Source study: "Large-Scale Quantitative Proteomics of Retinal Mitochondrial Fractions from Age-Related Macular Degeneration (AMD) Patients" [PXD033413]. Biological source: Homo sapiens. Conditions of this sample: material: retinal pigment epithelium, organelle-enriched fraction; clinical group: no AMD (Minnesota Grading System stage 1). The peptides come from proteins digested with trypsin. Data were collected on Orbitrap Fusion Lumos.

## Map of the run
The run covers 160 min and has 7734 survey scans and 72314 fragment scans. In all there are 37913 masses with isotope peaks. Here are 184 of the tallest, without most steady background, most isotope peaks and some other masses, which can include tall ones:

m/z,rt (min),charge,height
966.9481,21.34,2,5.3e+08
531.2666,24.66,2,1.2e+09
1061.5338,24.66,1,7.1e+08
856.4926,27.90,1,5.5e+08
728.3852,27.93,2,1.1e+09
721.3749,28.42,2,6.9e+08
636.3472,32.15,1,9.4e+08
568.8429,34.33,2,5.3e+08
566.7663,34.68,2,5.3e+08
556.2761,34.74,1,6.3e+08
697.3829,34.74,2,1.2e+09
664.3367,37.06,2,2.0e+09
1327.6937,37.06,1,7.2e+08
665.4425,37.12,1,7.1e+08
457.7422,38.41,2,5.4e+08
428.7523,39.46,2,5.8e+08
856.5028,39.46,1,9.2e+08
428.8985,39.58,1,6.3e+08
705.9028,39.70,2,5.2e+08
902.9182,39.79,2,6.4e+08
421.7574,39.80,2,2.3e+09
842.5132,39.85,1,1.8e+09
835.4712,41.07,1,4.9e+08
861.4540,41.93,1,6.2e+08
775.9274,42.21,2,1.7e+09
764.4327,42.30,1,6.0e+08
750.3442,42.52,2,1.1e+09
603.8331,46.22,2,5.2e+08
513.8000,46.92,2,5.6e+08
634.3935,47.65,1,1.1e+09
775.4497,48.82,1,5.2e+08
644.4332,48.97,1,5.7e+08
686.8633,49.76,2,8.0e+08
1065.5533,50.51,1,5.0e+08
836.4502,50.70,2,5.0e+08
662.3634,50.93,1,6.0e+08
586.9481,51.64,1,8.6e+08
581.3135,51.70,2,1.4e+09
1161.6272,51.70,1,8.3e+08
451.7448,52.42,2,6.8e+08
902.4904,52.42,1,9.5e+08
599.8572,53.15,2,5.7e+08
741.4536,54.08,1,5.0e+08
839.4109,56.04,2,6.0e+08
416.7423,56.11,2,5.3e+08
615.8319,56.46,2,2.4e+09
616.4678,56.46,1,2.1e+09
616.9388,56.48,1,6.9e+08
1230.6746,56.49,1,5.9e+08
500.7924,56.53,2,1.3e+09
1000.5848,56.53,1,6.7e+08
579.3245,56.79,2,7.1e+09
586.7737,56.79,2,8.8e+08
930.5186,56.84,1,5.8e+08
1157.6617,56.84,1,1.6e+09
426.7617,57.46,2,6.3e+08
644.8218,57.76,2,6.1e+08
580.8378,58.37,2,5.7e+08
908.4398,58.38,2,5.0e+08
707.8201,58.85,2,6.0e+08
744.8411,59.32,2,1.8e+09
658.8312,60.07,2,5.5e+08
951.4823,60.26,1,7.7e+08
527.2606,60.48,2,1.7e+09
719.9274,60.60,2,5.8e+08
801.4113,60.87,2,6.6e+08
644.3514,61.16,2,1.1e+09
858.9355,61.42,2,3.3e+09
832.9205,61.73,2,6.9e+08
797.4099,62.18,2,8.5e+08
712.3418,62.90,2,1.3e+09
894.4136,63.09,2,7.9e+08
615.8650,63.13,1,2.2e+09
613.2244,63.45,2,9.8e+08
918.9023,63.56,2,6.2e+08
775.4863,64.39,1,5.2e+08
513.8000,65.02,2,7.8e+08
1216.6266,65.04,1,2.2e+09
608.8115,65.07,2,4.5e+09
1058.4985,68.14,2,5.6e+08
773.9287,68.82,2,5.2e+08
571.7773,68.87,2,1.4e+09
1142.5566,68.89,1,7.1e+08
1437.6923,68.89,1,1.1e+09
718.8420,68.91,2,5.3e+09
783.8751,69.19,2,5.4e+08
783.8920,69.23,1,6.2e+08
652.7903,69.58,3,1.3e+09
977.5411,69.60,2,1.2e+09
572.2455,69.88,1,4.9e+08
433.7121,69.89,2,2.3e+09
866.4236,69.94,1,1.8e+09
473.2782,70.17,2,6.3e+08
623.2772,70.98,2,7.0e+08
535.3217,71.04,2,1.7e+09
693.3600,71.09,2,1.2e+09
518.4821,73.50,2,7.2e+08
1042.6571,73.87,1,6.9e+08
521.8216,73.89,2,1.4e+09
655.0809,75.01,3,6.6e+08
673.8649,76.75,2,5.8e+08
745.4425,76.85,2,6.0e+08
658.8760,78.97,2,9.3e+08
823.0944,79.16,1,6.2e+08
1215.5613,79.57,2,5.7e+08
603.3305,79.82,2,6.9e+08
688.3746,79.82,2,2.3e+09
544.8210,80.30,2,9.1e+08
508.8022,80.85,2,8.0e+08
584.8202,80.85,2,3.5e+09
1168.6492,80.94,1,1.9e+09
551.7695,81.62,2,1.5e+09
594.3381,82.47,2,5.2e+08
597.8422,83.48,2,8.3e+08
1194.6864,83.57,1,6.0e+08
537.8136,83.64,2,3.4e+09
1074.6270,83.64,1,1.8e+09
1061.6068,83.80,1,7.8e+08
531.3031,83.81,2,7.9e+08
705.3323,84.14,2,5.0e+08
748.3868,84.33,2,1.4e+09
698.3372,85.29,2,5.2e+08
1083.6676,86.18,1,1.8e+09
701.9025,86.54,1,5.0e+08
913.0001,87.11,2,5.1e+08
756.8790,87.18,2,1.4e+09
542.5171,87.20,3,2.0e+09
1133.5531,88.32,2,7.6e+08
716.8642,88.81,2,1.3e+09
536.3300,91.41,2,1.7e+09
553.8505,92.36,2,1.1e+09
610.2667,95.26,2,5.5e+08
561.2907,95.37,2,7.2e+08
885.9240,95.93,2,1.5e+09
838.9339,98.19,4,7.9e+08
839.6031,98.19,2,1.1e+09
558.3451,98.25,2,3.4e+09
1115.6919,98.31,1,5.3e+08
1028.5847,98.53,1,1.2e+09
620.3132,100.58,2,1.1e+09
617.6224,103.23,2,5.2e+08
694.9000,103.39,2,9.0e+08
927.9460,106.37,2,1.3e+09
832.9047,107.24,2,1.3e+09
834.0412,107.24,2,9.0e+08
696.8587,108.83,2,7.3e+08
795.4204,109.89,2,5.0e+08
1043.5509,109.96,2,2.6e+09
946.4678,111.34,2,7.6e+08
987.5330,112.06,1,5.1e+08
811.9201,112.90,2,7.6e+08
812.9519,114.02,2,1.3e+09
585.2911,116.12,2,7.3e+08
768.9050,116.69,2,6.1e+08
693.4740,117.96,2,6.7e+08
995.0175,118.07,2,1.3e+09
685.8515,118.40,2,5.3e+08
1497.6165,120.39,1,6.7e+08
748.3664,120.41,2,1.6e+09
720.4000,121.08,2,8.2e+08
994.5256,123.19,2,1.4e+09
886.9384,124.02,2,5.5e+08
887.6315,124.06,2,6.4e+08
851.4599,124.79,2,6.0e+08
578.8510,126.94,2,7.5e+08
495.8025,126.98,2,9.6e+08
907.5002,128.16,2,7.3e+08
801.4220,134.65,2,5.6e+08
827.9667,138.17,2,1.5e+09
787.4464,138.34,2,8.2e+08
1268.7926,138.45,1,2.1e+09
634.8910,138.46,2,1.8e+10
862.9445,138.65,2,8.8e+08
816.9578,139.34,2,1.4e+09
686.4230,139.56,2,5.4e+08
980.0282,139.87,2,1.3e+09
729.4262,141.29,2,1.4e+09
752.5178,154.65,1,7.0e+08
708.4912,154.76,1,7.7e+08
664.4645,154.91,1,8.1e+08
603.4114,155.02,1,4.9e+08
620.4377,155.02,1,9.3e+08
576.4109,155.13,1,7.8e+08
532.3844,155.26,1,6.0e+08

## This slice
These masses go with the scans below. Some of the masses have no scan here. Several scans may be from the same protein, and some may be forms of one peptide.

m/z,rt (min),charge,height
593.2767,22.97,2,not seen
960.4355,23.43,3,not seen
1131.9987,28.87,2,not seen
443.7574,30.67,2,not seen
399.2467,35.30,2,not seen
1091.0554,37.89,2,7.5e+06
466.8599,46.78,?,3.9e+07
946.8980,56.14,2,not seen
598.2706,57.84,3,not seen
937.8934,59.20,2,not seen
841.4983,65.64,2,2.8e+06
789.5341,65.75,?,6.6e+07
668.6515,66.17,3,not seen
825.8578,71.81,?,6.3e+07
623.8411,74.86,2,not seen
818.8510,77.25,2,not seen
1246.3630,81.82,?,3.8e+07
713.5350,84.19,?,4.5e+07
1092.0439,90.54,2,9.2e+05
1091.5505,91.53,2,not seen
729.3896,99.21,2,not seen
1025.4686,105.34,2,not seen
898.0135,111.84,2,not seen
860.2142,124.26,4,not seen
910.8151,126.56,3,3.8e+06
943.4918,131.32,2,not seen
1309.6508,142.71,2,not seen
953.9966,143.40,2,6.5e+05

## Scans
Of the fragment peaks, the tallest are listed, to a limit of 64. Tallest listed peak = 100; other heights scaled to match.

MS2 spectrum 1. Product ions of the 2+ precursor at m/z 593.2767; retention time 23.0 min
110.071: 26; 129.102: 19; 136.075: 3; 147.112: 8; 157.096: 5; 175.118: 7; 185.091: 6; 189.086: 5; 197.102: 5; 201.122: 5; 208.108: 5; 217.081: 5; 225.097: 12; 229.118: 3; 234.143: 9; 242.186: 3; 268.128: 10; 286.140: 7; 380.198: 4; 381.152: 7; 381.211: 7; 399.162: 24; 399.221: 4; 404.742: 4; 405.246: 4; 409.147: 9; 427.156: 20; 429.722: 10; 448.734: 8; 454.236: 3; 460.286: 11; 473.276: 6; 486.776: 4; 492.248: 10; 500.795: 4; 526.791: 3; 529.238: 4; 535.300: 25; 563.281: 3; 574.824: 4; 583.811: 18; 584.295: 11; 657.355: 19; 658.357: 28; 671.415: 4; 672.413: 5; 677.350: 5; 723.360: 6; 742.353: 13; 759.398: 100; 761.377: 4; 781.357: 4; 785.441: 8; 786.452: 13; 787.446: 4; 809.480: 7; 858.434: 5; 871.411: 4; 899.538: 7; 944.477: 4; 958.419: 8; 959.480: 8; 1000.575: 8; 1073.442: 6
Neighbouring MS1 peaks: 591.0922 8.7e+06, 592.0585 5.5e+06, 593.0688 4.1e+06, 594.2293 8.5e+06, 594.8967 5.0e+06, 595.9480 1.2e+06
Matches:
- SDSHPSDALTR - 0.99
Assigned peaks: 175.118 [y1]; 460.286 [y4]; 759.398 [y7]; 380.198 [y7++]; 448.734 [y8++]; 492.248 [y9++]; 427.156 [b4]; 399.162 [b8++]; 409.147 [b4-H2O]; 110.071 [imm H]

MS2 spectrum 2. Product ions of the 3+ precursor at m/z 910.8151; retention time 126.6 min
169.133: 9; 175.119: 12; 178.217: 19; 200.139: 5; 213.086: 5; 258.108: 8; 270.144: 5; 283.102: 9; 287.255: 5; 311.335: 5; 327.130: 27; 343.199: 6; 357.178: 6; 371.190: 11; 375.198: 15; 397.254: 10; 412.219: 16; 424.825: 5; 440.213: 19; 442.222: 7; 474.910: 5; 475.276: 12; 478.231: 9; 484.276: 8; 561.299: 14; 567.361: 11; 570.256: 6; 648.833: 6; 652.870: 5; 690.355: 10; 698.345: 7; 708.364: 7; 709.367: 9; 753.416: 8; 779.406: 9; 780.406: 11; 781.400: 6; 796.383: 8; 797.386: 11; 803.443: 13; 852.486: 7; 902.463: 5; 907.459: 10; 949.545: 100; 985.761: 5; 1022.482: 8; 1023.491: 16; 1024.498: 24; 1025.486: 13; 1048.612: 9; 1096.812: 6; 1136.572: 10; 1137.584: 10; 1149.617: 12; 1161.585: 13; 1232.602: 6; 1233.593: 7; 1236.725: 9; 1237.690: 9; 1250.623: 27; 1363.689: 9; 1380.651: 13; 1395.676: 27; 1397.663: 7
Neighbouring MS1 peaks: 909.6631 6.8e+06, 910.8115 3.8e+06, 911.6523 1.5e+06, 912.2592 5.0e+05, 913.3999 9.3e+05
Matches:
- GAEILADTFKDYAVSTVPVADGLHLK - 0.90
Assigned peaks: 397.254 [y3]; 567.361 [y5]; 753.416 [y7]; 852.486 [y8]; 949.545 [y9]; 475.276 [y9++]; 1048.612 [y10]; 258.108 [b3]; 371.190 [b4]; 484.276 [b5]; 1161.585 [b11]; 1395.676 [b13]; 698.345 [b13++]; 343.199 [a4]; 357.178 [ADGL internal]; 440.213 [PVADG internal]; 478.231 [KDYA internal]

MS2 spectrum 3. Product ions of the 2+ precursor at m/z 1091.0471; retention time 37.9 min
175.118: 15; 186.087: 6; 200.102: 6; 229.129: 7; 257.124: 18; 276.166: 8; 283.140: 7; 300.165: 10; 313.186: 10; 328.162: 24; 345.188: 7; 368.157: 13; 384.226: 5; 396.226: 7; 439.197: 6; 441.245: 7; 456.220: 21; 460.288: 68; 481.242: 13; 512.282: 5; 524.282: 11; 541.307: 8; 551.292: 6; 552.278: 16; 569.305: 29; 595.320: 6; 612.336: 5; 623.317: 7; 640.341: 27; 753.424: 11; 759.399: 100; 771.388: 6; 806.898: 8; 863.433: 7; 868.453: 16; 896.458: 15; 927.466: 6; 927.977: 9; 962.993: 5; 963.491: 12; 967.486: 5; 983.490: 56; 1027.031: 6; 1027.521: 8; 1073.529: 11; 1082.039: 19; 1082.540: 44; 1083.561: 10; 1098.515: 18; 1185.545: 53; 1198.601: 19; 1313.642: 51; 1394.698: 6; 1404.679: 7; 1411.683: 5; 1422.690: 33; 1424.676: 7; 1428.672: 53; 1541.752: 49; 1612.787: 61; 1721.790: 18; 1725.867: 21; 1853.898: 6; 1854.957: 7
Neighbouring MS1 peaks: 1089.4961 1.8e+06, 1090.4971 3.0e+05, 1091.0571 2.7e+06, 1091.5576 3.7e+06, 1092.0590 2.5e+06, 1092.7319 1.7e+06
Relative to scan 1, the neutral mass is about 995.54 Da heavier. Recurring here: scan 1's y1, y4 and y7. Moved by the same mass: that scan's b4 to 1422.690 (b15 here).
Matches:
- AGGAAQLALDKSDSHPSDALTR - 0.99
Assigned peaks: 175.118 [y1]; 276.166 [y2]; 460.288 [y4]; 759.399 [y7]; 896.458 [y8]; 983.490 [y9]; 1098.515 [y10]; 1185.545 [y11]; 1313.642 [y12]; 1428.672 [y13]; 1541.752 [y14]; 771.388 [y14++]; 1612.787 [y15]; 806.898 [y15++]; 1725.867 [y16]; 863.433 [y16++]; 927.466 [y17++]; 962.993 [y18++]; 1027.031 [y20++]; 186.087 [b3]; 257.124 [b4]; 328.162 [b5]; 456.220 [b6]; 569.305 [b7]; 640.341 [b8]; 753.424 [b9]; 868.453 [b10]; 1198.601 [b13]; 1422.690 [b15]; 1721.790 [b18]; 439.197 [b6-NH3]; 551.292 [b7-H2O]; 552.278 [b7-NH3]; 623.317 [b8-NH3]; 1404.679 [b15-H2O]; 229.129 [a4]; 300.165 [a5]; 541.307 [a7]; 1394.698 [a15]; 1082.039 [p-H2O++]; 1082.540 [p-NH3++]; 200.102 [AQ internal]; 313.186 [AQL internal]; 384.226 [AAQL internal]

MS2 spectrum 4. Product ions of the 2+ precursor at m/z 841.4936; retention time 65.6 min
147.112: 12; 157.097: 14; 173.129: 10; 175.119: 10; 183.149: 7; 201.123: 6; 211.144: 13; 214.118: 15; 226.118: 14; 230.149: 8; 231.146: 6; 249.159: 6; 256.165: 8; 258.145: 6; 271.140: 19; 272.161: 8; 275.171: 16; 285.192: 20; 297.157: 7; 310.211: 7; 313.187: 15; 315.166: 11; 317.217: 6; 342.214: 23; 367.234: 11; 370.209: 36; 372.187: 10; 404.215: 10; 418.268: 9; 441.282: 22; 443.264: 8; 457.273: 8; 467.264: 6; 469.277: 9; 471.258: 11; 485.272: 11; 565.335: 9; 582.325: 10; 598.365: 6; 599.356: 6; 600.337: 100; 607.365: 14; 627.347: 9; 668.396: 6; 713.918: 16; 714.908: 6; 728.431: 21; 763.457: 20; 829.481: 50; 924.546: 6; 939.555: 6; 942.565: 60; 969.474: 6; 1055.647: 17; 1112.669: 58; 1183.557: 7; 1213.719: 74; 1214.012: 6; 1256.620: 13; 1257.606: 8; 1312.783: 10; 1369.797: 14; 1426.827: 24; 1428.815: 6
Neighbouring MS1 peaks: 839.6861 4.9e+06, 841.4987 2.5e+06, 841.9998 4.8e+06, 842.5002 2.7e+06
Matches:
- GVVGGVTGIITKPVEGAK - 0.99
Assigned peaks: 147.112 [y1]; 275.171 [y3]; 404.215 [y4]; 600.337 [y6]; 728.431 [y7]; 829.481 [y8]; 942.565 [y9]; 1055.647 [y10]; 1112.669 [y11]; 1213.719 [y12]; 607.365 [y12++]; 1312.783 [y13]; 1369.797 [y14]; 1426.827 [y15]; 713.918 [y15++]; 763.457 [y16++]; 157.097 [b2]; 256.165 [b3]; 313.187 [b4]; 370.209 [b5]; 469.277 [b6]; 627.347 [b8]; 201.123 [y2-NH3]; 258.145 [y3-NH3]; 485.272 [y5-H2O]; 582.325 [y6-H2O]; 924.546 [y9-H2O]; 285.192 [a4]; 342.214 [a5]; 441.282 [a6]; 599.356 [a8]; 214.118 [VGG internal]; 230.149 [TK internal]; 272.161 [TGI internal]; 315.166 [GGVT internal]

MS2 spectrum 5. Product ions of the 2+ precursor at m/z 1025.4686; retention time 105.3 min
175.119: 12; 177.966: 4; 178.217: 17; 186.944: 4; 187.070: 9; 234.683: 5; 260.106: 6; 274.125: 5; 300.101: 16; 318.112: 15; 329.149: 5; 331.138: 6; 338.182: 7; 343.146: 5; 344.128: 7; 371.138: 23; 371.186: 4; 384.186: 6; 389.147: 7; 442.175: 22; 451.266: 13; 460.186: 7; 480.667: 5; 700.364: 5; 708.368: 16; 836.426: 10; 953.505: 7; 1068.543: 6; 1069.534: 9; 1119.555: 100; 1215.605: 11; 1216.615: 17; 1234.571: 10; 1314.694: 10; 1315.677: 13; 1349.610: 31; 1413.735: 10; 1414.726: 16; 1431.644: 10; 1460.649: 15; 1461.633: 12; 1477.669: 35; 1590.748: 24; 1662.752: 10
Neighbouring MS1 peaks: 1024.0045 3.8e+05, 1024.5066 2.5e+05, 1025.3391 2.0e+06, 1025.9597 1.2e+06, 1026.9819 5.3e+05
Matches:
- EGMAALQS[Formyl]DPWQQELYR - 0.90
Assigned peaks: 175.119 [y1]; 338.182 [y2]; 451.266 [y3]; 708.368 [y5]; 836.426 [y6]; 1119.555 [y8]; 1234.571 [y9]; 1349.610 [y10]; 1477.669 [y11]; 1590.748 [y12]; 187.070 [b2]; 318.112 [b3]; 389.147 [b4]; 460.186 [b5]; 1460.649 [y11-NH3]; 300.101 [b3-H2O]; 371.138 [b4-H2O]; 442.175 [b5-H2O]; 260.106 [GMA internal]

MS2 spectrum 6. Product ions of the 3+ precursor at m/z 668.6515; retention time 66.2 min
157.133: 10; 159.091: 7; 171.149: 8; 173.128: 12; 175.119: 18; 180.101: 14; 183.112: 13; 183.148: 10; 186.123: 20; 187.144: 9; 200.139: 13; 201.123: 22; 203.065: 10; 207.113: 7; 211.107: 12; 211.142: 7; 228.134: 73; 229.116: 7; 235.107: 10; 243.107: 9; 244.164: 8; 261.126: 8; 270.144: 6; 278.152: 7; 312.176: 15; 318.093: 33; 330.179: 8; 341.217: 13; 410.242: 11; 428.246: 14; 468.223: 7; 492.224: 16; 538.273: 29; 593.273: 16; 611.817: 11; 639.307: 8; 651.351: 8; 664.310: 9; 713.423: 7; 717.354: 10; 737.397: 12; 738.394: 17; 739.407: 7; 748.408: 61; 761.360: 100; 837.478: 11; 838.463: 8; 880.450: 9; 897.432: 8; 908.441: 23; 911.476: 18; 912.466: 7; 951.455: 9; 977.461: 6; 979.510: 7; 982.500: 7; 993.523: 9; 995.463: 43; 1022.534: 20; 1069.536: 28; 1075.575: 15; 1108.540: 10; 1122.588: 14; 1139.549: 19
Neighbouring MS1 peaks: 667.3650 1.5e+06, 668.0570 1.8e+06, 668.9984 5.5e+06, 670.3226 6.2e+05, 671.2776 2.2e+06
Matches:
- SDDIYNQVSAYPLPEHR - 0.99
Assigned peaks: 175.119 [y1]; 312.176 [y2]; 538.273 [y4]; 651.351 [y5]; 748.408 [y6]; 911.476 [y7]; 982.500 [y8]; 1069.536 [y9]; 203.065 [b2]; 318.093 [b3]; 261.126 [y4-NH3++]
Another precursor seems to contribute: LNISFPATGC[Carbamidomethyl]QK [z=2] - 228.134 [b2]; 341.217 [b3]; 428.246 [b4]; 492.224 [y4]; 593.273 [y5]; 664.310 [y6]; 761.360 [y7]; 995.463 [y9]; 1108.540 [y10]

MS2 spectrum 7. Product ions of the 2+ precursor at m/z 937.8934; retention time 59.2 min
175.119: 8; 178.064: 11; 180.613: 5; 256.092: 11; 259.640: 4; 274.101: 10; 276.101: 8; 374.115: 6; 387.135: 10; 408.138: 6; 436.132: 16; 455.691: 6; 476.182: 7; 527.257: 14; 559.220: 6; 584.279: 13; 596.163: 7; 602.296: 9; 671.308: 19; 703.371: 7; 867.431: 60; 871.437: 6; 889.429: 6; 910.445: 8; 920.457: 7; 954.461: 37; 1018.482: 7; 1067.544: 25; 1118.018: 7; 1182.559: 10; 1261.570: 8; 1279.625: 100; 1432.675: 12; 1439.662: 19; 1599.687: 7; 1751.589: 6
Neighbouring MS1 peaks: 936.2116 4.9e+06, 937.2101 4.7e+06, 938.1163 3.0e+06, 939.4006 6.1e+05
Matches:
- SGMC[Carbamidomethyl]C[Carbamidomethyl]PDLSPVSGPGTD[Dehydrated]R - 0.65
- SGMC[Carbamidomethyl]C[Carbamidomethyl]PDLSPVSGPGT[Dehydrated]DR - 0.20
These differ only in where the modification sits.
Assigned peaks under the best match: 175.119 [y1]; 527.257 [y5]; 584.279 [y6]; 671.308 [y7]; 867.431 [y9]; 954.461 [y10]; 1067.544 [y11]; 1279.625 [y13]; 1439.662 [y14]; 1599.687 [y15]; 276.101 [b3]; 436.132 [b4]; 596.163 [b5]; 408.138 [a4]; 256.092 [GTD[Dehydrated] internal]

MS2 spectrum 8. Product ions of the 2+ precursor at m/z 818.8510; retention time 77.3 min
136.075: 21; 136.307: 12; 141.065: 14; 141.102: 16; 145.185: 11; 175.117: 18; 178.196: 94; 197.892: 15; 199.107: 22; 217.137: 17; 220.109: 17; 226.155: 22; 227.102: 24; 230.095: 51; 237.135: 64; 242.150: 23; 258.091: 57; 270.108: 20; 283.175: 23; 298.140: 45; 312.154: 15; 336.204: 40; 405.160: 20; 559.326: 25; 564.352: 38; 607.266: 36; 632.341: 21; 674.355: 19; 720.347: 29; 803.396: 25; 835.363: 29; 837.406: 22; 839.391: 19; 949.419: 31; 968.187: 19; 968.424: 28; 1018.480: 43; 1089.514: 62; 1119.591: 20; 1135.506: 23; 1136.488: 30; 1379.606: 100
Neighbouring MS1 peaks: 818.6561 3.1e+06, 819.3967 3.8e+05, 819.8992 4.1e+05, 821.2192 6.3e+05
Matches:
- PC[Carbamidomethyl]PFWNDISQC[Carbamidomethyl]GR - 0.99
Assigned peaks: 175.117 [y1]; 607.266 [y5]; 720.347 [y6]; 835.363 [y7]; 949.419 [y8]; 1135.506 [y9]; 1379.606 [y11]; 258.091 [b2]; 230.095 [a2]; 405.160 [C[Carbamidomethyl]PF internal]

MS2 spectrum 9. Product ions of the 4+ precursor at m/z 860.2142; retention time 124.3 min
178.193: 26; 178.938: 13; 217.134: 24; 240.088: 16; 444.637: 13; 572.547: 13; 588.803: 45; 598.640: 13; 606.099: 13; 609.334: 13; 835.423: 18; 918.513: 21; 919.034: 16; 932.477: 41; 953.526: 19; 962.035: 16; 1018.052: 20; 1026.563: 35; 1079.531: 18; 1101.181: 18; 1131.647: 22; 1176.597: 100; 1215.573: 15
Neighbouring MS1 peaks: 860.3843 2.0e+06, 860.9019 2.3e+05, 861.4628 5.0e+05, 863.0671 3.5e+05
Matches:
- KLPPLPS[Formyl]LTSQPHQVLASEPIPFSDLQQVSR - 0.10
- KLPPLPSLTS[Formyl]QPHQVLASEPIPFSDLQQVSR - 0.10
- [Formyl]-KLPPLPSLTSQPHQVLASEPIPFSDLQQVSR - 0.05
These differ only in where the modification sits.
Assigned peaks under the best match: 932.477 [y8]; 1079.531 [y9]; 1176.597 [y10]; 588.803 [y10++]; 918.513 [b17++]; 962.035 [b18++]; 1026.563 [b19++]; 1131.647 [b21++]; 953.526 [b18-NH3++]; 1018.052 [b19-NH3++]

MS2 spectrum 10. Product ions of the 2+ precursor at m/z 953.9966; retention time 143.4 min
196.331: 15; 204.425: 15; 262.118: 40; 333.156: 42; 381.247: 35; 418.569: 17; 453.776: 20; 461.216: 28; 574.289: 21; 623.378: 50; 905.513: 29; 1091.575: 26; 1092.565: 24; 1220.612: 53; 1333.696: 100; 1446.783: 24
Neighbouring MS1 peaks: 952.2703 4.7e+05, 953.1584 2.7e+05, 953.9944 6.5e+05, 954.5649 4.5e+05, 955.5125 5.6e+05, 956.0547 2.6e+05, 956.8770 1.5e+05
Matches:
- NFAQIIEADEVLLFER - 0.90
Assigned peaks: 905.513 [y7]; 1091.575 [y9]; 1220.612 [y10]; 1333.696 [y11]; 1446.783 [y12]; 262.118 [b2]; 333.156 [b3]; 461.216 [b4]; 574.289 [b5]

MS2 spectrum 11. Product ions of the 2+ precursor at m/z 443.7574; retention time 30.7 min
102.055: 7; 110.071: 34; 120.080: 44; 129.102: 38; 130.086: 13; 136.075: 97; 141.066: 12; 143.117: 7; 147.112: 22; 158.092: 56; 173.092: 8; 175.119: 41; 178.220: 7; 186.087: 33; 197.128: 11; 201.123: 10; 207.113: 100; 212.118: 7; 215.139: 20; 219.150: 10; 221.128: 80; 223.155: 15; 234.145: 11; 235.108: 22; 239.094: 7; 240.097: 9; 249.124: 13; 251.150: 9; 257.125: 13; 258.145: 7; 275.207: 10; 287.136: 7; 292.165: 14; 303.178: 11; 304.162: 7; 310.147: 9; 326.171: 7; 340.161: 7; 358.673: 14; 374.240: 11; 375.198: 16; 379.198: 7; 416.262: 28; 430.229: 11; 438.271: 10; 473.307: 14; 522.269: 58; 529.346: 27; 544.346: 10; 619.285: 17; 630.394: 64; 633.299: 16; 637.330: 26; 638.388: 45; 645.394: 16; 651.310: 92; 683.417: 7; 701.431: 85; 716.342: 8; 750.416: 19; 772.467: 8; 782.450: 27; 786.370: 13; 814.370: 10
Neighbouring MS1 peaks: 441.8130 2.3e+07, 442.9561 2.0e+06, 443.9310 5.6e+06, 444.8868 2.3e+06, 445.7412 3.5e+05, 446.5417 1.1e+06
Matches:
- NAATLIQR - 0.99
Assigned peaks: 175.119 [y1]; 303.178 [y2]; 416.262 [y3]; 529.346 [y4]; 630.394 [y5]; 701.431 [y6]; 772.467 [y7]; 186.087 [b2]; 257.125 [b3]; 683.417 [y6-H2O]; 240.097 [b3-NH3]; 340.161 [b4-H2O]; 158.092 [a2]

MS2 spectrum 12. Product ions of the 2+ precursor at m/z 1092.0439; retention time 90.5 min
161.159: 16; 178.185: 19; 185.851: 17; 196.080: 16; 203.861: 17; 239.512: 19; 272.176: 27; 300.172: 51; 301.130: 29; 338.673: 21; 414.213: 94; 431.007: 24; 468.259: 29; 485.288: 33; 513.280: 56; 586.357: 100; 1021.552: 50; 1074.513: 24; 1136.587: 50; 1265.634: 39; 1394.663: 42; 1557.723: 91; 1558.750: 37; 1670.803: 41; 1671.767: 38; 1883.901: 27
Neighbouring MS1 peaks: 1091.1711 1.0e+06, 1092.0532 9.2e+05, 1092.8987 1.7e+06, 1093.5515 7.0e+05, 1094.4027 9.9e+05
Matches:
- IWNVIYEEN[Deamidated]C[Carbamidomethyl]FKPQTIK - 0.99
Assigned peaks: 586.357 [y5]; 1021.552 [y8]; 1136.587 [y9]; 1265.634 [y10]; 1394.663 [y11]; 1557.723 [y12]; 1670.803 [y13]; 1883.901 [y15]; 300.172 [b2]; 414.213 [b3]; 513.280 [b4]; 272.176 [a2]; 485.288 [a4]; 301.130 [WN internal]

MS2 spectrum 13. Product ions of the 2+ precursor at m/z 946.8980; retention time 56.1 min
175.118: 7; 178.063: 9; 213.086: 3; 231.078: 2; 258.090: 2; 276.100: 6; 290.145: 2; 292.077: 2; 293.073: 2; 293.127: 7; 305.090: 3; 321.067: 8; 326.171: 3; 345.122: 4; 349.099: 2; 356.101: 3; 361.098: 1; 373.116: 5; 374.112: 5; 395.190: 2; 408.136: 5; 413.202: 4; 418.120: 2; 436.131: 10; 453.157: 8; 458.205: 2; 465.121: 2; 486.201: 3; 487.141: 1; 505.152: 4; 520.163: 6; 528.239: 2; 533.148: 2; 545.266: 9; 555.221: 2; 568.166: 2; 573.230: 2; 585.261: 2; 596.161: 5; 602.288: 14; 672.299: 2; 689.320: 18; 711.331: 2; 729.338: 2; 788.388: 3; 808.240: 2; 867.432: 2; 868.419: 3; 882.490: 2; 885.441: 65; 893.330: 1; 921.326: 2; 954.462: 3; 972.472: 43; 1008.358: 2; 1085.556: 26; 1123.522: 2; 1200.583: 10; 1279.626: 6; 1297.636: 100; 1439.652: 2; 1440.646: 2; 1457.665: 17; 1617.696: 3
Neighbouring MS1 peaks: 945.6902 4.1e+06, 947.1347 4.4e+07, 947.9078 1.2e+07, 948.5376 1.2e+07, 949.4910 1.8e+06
Matches:
- SGMC[Carbamidomethyl]C[Carbamidomethyl]PDLSPVSGPGTDR - 0.99
Assigned peaks: 175.118 [y1]; 290.145 [y2]; 545.266 [y5]; 602.288 [y6]; 689.320 [y7]; 788.388 [y8]; 885.441 [y9]; 972.472 [y10]; 1085.556 [y11]; 1200.583 [y12]; 1297.636 [y13]; 1457.665 [y14]; 729.338 [y14++]; 1617.696 [y15]; 276.100 [b3]; 436.131 [b4]; 596.161 [b5]; 808.240 [b7]; 921.326 [b8]; 1008.358 [b9]; 528.239 [y5-NH3]; 585.261 [y6-NH3]; 672.299 [y7-NH3]; 867.432 [y9-H2O]; 868.419 [y9-NH3]; 954.462 [y10-H2O]; 1279.626 [y13-H2O]; 1439.652 [y14-H2O]; 1440.646 [y14-NH3]; 258.090 [b3-H2O]; 418.120 [b4-H2O]; 408.136 [a4]; 568.166 [a5]; 893.330 [a8]; 213.086 [PD internal]; 292.077 [MC[Carbamidomethyl] internal]; 293.073 [C[Carbamidomethyl]C[Carbamidomethyl]-CO internal]; 321.067 [C[Carbamidomethyl]C[Carbamidomethyl] internal]; 326.171 [PDL internal]; 349.099 [GMC[Carbamidomethyl] internal]; 373.116 [C[Carbamidomethyl]PD internal]; 413.202 [PDLS internal]; 486.201 [C[Carbamidomethyl]PDL internal]; 533.148 [C[Carbamidomethyl]C[Carbamidomethyl]PD internal]

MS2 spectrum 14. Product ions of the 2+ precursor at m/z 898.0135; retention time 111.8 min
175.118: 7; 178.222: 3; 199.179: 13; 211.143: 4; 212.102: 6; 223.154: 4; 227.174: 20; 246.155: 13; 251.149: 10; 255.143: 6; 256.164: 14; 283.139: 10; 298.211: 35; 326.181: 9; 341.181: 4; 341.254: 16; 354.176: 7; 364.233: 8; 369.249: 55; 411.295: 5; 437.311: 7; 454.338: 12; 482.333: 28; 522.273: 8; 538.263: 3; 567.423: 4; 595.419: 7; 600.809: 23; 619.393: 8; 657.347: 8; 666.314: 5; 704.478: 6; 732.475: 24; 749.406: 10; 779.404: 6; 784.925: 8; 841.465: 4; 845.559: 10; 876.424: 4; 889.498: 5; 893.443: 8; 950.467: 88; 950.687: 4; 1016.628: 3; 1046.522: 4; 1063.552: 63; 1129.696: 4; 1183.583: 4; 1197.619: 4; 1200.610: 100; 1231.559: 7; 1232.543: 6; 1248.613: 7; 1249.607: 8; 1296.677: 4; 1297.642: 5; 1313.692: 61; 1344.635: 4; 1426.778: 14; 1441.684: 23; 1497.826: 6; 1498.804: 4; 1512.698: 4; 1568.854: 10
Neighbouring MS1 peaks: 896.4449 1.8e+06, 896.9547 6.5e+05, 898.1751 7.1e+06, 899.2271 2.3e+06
Matches:
- LLAAILHLGNLQYEAR - 0.99
Assigned peaks: 175.118 [y1]; 246.155 [y2]; 538.263 [y4]; 666.314 [y5]; 779.404 [y6]; 893.443 [y7]; 950.467 [y8]; 1063.552 [y9]; 1200.610 [y10]; 600.809 [y10++]; 1313.692 [y11]; 657.347 [y11++]; 1426.778 [y12]; 1497.826 [y13]; 749.406 [y13++]; 1568.854 [y14]; 784.925 [y14++]; 841.465 [y15++]; 227.174 [b2]; 298.211 [b3]; 369.249 [b4]; 482.333 [b5]; 595.419 [b6]; 732.475 [b7]; 845.559 [b8]; 1016.628 [b10]; 1129.696 [b11]; 876.424 [y7-NH3]; 1046.522 [y9-NH3]; 1183.583 [y10-NH3]; 1296.677 [y11-NH3]; 199.179 [a2]; 341.254 [a4]; 454.338 [a5]; 567.423 [a6]; 704.478 [a7]; 889.498 [p-NH3++]; 223.154 [LH-CO internal]; 251.149 [LH internal]; 256.164 [LAA internal]; 364.233 [ILH internal]

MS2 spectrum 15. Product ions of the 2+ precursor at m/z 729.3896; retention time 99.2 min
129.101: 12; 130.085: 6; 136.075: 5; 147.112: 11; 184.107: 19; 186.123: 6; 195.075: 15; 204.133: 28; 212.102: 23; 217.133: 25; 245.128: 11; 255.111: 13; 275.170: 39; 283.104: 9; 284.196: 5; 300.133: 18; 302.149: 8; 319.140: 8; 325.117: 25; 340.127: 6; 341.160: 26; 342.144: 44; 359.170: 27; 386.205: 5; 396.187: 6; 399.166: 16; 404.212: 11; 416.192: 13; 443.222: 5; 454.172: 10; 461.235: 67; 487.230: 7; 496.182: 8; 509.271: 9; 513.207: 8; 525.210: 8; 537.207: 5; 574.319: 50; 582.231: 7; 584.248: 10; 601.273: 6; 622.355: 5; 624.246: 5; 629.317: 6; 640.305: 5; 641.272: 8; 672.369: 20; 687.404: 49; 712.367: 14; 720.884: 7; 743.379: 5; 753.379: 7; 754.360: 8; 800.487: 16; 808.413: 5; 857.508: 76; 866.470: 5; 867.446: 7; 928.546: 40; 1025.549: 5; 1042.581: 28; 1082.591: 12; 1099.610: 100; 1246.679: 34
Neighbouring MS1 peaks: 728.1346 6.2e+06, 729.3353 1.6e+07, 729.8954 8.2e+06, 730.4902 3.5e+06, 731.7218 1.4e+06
Matches:
- NPFGNAGLLLGEAGK - 0.99
Assigned peaks: 147.112 [y1]; 204.133 [y2]; 275.170 [y3]; 404.212 [y4]; 461.235 [y5]; 574.319 [y6]; 687.404 [y7]; 800.487 [y8]; 857.508 [y9]; 928.546 [y10]; 1042.581 [y11]; 1099.610 [y12]; 1246.679 [y13]; 672.369 [y14++]; 212.102 [b2]; 359.170 [b3]; 416.192 [b4]; 601.273 [b6]; 129.101 [y1-H2O]; 130.085 [y1-NH3]; 186.123 [y2-H2O]; 386.205 [y4-H2O]; 443.222 [y5-H2O]; 1082.591 [y12-NH3]; 195.075 [b2-NH3]; 341.160 [b3-H2O]; 342.144 [b3-NH3]; 399.166 [b4-NH3]; 513.207 [b5-NH3]; 584.248 [b6-NH3]; 641.272 [b7-NH3]; 184.107 [a2]; 720.884 [p-NH3++]; 217.133 [PF-CO internal]; 245.128 [PF internal]; 284.196 [GLL internal]; 302.149 [PFG internal]; 319.140 [FGN internal]; 487.230 [PFGNA internal]

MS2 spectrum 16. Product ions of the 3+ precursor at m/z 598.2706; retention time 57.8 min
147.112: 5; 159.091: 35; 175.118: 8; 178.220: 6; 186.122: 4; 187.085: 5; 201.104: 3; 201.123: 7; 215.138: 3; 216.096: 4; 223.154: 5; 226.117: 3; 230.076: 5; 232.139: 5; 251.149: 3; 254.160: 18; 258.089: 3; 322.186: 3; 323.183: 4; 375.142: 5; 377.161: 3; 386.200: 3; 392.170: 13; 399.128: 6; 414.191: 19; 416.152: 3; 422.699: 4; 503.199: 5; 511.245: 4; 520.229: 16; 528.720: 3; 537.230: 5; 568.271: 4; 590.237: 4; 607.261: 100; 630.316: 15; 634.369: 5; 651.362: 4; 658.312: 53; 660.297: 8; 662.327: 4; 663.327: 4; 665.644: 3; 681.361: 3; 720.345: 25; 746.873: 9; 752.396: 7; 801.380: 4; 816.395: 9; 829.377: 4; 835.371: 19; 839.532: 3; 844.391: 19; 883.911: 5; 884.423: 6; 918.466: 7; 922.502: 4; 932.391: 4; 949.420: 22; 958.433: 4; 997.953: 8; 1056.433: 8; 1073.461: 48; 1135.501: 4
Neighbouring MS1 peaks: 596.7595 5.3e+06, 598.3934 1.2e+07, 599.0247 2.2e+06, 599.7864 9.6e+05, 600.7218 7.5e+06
Compared with scan 8, this peptide measures about 156.10 Da heavier. Recurring here: scan 8's y1, y5, y6, y7, y8 and y9. Moved by the same mass: that scan's b2 to 414.191 (b3 here).
Matches:
- RPC[Carbamidomethyl]PFWNDISQC[Carbamidomethyl]GR - 0.99
Assigned peaks: 175.118 [y1]; 232.139 [y2]; 392.170 [y3]; 520.229 [y4]; 607.261 [y5]; 720.345 [y6]; 835.371 [y7]; 949.420 [y8]; 1135.501 [y9]; 254.160 [b2]; 414.191 [b3]; 511.245 [b4]; 658.312 [b5]; 844.391 [b6]; 422.699 [b6++]; 958.433 [b7]; 1073.461 [b8]; 537.230 [b8++]; 375.142 [y3-NH3]; 503.199 [y4-NH3]; 590.237 [y5-NH3]; 932.391 [y8-NH3]; 1056.433 [b8-NH3]; 528.720 [b8-NH3++]; 386.200 [a3]; 630.316 [a5]; 816.395 [a6]; 201.123 [IS internal]; 216.096 [SQ internal]; 230.076 [ND internal]; 258.089 [PC[Carbamidomethyl] internal]; 159.091 [imm W]

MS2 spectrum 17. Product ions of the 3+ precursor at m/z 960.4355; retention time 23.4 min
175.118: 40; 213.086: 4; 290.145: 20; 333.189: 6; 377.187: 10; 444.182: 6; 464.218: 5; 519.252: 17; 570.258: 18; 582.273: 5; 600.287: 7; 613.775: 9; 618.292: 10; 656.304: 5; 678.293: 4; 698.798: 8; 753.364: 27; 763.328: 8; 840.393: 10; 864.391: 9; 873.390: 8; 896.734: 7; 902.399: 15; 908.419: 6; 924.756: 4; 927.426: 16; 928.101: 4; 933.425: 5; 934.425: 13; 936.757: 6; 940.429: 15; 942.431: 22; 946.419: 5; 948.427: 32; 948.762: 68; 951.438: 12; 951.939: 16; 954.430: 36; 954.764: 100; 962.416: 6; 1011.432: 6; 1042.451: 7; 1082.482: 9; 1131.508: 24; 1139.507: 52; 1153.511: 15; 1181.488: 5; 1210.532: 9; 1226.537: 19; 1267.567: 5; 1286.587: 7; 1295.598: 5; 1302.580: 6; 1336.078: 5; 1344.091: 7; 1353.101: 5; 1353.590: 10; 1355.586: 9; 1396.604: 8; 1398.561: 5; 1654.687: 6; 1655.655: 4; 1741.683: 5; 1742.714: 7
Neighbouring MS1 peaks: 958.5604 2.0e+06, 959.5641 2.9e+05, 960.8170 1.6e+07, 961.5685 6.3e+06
Matches:
- GRC[Carbamidomethyl]EAVTADSRPHSPQYPHDGRDDR - 0.60
Assigned peaks: 175.118 [y1]; 290.145 [y2]; 618.292 [y5]; 1355.586 [y11]; 1131.508 [b20++]; 1295.598 [b23++]; 1353.101 [b24++]; 600.287 [y5-H2O]; 908.419 [y15-NH3++]; 951.438 [y16-H2O++]; 951.939 [y16-NH3++]; 948.427 [b17-NH3++]; 1286.587 [b23-H2O++]; 1344.091 [b24-H2O++]; 954.430 [p-H2O+++]; 954.764 [p-NH3+++]; 444.182 [DGRD internal]; 678.293 [PHDGRD internal]
Another precursor seems to contribute: SPEGPREEEAAGGEEESPDSSPHGEASR [z=3] - 333.189 [y3]; 519.252 [y5]; 753.364 [y7]; 840.393 [y8]; 927.426 [y9]; 1011.432 [b9]; 1042.451 [y10]; 1139.507 [y11]; 1153.511 [b11]; 1210.532 [b12]; 1226.537 [y12]; 1396.604 [b14]; 1654.687 [b16]

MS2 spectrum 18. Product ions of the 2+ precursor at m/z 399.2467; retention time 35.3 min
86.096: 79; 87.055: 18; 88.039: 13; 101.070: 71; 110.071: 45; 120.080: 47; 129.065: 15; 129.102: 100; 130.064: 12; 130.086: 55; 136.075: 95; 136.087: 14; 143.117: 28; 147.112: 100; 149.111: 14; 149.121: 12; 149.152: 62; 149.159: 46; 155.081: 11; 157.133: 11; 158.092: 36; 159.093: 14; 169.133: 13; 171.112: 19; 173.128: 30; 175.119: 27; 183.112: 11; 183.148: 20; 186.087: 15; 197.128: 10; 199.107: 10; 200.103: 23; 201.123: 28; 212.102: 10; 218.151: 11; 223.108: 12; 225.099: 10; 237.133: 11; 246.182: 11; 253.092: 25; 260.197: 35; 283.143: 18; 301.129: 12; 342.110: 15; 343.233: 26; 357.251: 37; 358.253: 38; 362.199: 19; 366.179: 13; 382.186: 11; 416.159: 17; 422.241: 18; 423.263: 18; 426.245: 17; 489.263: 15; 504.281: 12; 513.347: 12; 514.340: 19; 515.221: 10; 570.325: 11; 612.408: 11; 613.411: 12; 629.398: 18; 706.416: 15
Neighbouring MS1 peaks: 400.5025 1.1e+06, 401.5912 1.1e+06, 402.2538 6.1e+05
Matches:
- NAVGVPIK - 0.70
Assigned peaks: 147.112 [y1]; 260.197 [y2]; 357.251 [y3]; 513.347 [y5]; 612.408 [y6]; 186.087 [b2]; 129.102 [y1-H2O]; 130.086 [y1-NH3]; 87.055 [a1]; 158.092 [a2]; 86.096 [imm L/I]

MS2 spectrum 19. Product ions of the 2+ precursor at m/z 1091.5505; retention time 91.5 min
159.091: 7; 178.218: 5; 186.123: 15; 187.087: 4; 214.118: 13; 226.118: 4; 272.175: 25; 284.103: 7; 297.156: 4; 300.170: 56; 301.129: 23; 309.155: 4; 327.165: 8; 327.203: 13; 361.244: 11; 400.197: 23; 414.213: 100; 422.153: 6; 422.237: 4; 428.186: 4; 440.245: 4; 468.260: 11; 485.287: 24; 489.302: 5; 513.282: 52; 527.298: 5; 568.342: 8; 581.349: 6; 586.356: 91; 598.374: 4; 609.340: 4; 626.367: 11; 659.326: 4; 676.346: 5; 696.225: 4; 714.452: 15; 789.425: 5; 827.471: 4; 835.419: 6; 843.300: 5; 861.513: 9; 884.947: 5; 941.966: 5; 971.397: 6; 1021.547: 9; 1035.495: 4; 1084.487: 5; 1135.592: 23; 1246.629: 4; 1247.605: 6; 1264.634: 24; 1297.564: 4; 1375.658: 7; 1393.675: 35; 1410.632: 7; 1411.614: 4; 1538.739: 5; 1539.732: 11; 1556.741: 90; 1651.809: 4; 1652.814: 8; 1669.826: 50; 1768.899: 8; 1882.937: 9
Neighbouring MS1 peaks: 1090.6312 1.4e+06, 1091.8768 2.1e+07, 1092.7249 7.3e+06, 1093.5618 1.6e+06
Relative to scan 12, the neutral mass is about 0.99 Da lighter. Recurring here: scan 12's b2, b3, b4, y5 and y8. Shifted by that mass: that scan's y9 to 1135.592, y10 to 1264.634, y11 to 1393.675, y12 to 1556.741, y13 to 1669.826.
Matches:
- IWNVIYEENC[Carbamidomethyl]FKPQTIK - 0.99
Assigned peaks: 361.244 [y3]; 489.302 [y4]; 586.356 [y5]; 714.452 [y6]; 861.513 [y7]; 1021.547 [y8]; 1135.592 [y9]; 1264.634 [y10]; 1393.675 [y11]; 1556.741 [y12]; 1669.826 [y13]; 835.419 [y13++]; 1768.899 [y14]; 884.947 [y14++]; 1882.937 [y15]; 941.966 [y15++]; 300.170 [b2]; 414.213 [b3]; 513.282 [b4]; 626.367 [b5]; 789.425 [b6]; 568.342 [y5-H2O]; 1246.629 [y10-H2O]; 1247.605 [y10-NH3]; 1375.658 [y11-H2O]; 1538.739 [y12-H2O]; 1651.809 [y13-H2O]; 609.340 [b5-NH3]; 272.175 [a2]; 485.287 [a4]; 598.374 [a5]; 186.123 [NV-CO internal]; 214.118 [NV internal]; 226.118 [PQ internal]; 301.129 [WN internal]; 309.155 [PQT-H2O internal]; 327.165 [PQT internal]; 327.203 [NVI internal]; 400.197 [WNV internal]; 422.153 [YEE internal]; 159.091 [imm W]

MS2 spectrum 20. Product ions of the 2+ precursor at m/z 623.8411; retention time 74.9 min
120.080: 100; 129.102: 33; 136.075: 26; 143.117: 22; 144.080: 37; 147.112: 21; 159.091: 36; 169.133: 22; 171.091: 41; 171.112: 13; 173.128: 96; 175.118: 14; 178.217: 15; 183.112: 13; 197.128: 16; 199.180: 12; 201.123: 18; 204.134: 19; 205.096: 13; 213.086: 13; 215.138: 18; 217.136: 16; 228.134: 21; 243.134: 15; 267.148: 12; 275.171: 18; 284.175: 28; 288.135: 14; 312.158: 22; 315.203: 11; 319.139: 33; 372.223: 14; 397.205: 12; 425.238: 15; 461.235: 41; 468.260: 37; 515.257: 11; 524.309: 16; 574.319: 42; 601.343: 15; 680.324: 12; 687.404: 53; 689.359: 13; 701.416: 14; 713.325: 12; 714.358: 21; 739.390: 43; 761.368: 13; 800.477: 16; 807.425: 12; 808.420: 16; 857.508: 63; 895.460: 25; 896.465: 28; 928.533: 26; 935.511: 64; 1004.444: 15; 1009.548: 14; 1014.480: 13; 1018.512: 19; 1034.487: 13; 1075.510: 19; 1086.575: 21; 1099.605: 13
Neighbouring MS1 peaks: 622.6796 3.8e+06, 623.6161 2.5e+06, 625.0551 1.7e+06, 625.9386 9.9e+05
Against scan 15, this peptide measures about 211.10 Da lighter. Shared peaks include scan 15's y1, y2, y3, y5, y6, y7, y9 and y12. Moved by the same mass: scan 15's b4 to 205.096 (b2 here).
Matches:
- FGNAGLLLGEAGK - 0.99
Assigned peaks: 147.112 [y1]; 204.134 [y2]; 275.171 [y3]; 461.235 [y5]; 574.319 [y6]; 687.404 [y7]; 857.508 [y9]; 1099.605 [y12]; 205.096 [b2]; 319.139 [b3]; 129.102 [y1-H2O]; 120.080 [imm F]

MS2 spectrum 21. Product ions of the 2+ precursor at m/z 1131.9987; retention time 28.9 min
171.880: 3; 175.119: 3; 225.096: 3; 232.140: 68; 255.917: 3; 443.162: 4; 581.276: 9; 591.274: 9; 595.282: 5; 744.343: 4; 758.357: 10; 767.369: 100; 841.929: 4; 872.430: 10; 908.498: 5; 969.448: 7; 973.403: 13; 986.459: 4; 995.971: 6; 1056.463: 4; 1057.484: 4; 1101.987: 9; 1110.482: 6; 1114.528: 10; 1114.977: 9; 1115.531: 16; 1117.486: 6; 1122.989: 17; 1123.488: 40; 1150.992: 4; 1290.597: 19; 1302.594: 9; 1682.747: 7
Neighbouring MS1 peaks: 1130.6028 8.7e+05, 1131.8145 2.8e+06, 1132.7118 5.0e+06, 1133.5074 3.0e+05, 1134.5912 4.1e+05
Matches:
- C[Pyro-carbamidomethyl]EAVTADSRPHSPQYPHDGR - 0.40
Assigned peaks: 175.119 [y1]; 232.140 [y2]; 581.276 [y5]; 744.343 [y6]; 969.448 [y8]; 1290.597 [y11]; 767.369 [y13++]; 995.971 [y18++]; 443.162 [b4]; 973.403 [b9]; 1682.747 [b15]; 758.357 [y13-H2O++]; 1122.989 [p-H2O++]; 1123.488 [p-NH3++]; 225.096 [HS internal]

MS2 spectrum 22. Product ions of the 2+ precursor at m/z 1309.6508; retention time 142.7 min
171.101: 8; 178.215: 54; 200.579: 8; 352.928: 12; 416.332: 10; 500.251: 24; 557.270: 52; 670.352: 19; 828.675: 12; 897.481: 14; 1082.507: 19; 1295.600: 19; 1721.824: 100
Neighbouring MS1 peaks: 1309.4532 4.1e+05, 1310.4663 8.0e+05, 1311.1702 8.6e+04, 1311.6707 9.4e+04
Matches:
- [Glu->pyro-Glu]-ELGAFGLQVPSELGGVGLC[Carbamidomethyl]NTQYAR - 0.40
Assigned peaks: 1082.507 [y9]; 1295.600 [y12]; 1721.824 [y16]; 500.251 [b5]; 557.270 [b6]; 670.352 [b7]; 897.481 [b9]

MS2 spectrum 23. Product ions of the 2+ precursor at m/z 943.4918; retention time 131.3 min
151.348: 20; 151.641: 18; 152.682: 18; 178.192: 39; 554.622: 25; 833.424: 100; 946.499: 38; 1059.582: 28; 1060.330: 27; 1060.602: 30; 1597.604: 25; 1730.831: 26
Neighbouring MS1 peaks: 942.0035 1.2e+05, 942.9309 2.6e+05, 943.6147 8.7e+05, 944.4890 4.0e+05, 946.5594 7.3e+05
Matches:
- TVSYTQFLLPTNAFGAR - 0.60
Assigned peaks: 833.424 [y8]; 946.499 [y9]; 1059.582 [y10]

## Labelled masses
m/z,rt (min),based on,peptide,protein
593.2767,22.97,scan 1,SDSHPSDALTR,ACADVL
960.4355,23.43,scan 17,GRC[Carbamidomethyl]EAVTADSRPHSPQYPHDGRDDR (uncertain),"TYRP1, if the peptide is right"
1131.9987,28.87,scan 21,C[Pyro-carbamidomethyl]EAVTADSRPHSPQYPHDGR (only a guess),"TYRP1, if the peptide is right"
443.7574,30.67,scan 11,NAATLIQR,MYO7A
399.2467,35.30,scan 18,NAVGVPIK (uncertain),"VPS13C, if the peptide is right"
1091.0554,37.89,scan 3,AGGAAQLALDKSDSHPSDALTR,ACADVL
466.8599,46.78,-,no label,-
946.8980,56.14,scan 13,SGMC[Carbamidomethyl]C[Carbamidomethyl]PDLSPVSGPGTDR,TYRP1
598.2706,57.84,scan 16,RPC[Carbamidomethyl]PFWNDISQC[Carbamidomethyl]GR,ERO1A
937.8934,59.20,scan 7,SGMC[Carbamidomethyl]C[Carbamidomethyl]PDLSPVSGPGTD[Dehydrated]R (site uncertain),TYRP1
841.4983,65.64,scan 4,GVVGGVTGIITKPVEGAK,VPS13C
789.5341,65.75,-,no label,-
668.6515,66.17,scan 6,SDDIYNQVSAYPLPEHR,WASHC5
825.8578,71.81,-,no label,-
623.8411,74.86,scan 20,FGNAGLLLGEAGK,ACADVL
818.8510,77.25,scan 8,PC[Carbamidomethyl]PFWNDISQC[Carbamidomethyl]GR,ERO1A
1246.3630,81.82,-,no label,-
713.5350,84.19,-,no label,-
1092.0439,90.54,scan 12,IWNVIYEEN[Deamidated]C[Carbamidomethyl]FKPQTIK,ERO1A
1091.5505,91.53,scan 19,IWNVIYEENC[Carbamidomethyl]FKPQTIK,ERO1A
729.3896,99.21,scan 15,NPFGNAGLLLGEAGK,ACADVL
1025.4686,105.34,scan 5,EGMAALQS[Formyl]DPWQQELYR,ACADVL
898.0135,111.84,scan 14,LLAAILHLGNLQYEAR,MYO7A
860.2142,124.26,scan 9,KLPPLPS[Formyl]LTSQPHQVLASEPIPFSDLQQVSR (only a guess),"LAMTOR1, if the peptide is right"
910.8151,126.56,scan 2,GAEILADTFKDYAVSTVPVADGLHLK,DDAH1
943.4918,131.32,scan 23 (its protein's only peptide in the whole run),TVSYTQFLLPTNAFGAR (uncertain),"CABLES1, if the peptide is right (rests on one peptide)"
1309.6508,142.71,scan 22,[Glu->pyro-Glu]-ELGAFGLQVPSELGGVGLC[Carbamidomethyl]NTQYAR (only a guess),"ACADVL, if the peptide is right"
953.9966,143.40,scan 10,NFAQIIEADEVLLFER,RRAGA

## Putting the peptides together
- Scans 1, 3, 5, 15 and 20: 5 peptides of Very long-chain specific acyl-CoA dehydrogenase, mitochondrial (ACADVL, P49748). These scans cover residues 41-62, 493-507 and 616-632 of its 655 residues. Scan 22 may belong here too.
- Scans 8, 12, 16 and 19: 3 peptides of ERO1-like protein alpha (ERO1A, Q96HE7). These scans cover residues 83-96 and 199-215 of its 468 residues.
- Scans 11 and 14: 2 peptides of Unconventional myosin-VIIa (MYO7A, Q13402). These scans cover residues 321-336 and 769-776 of its 2215 residues.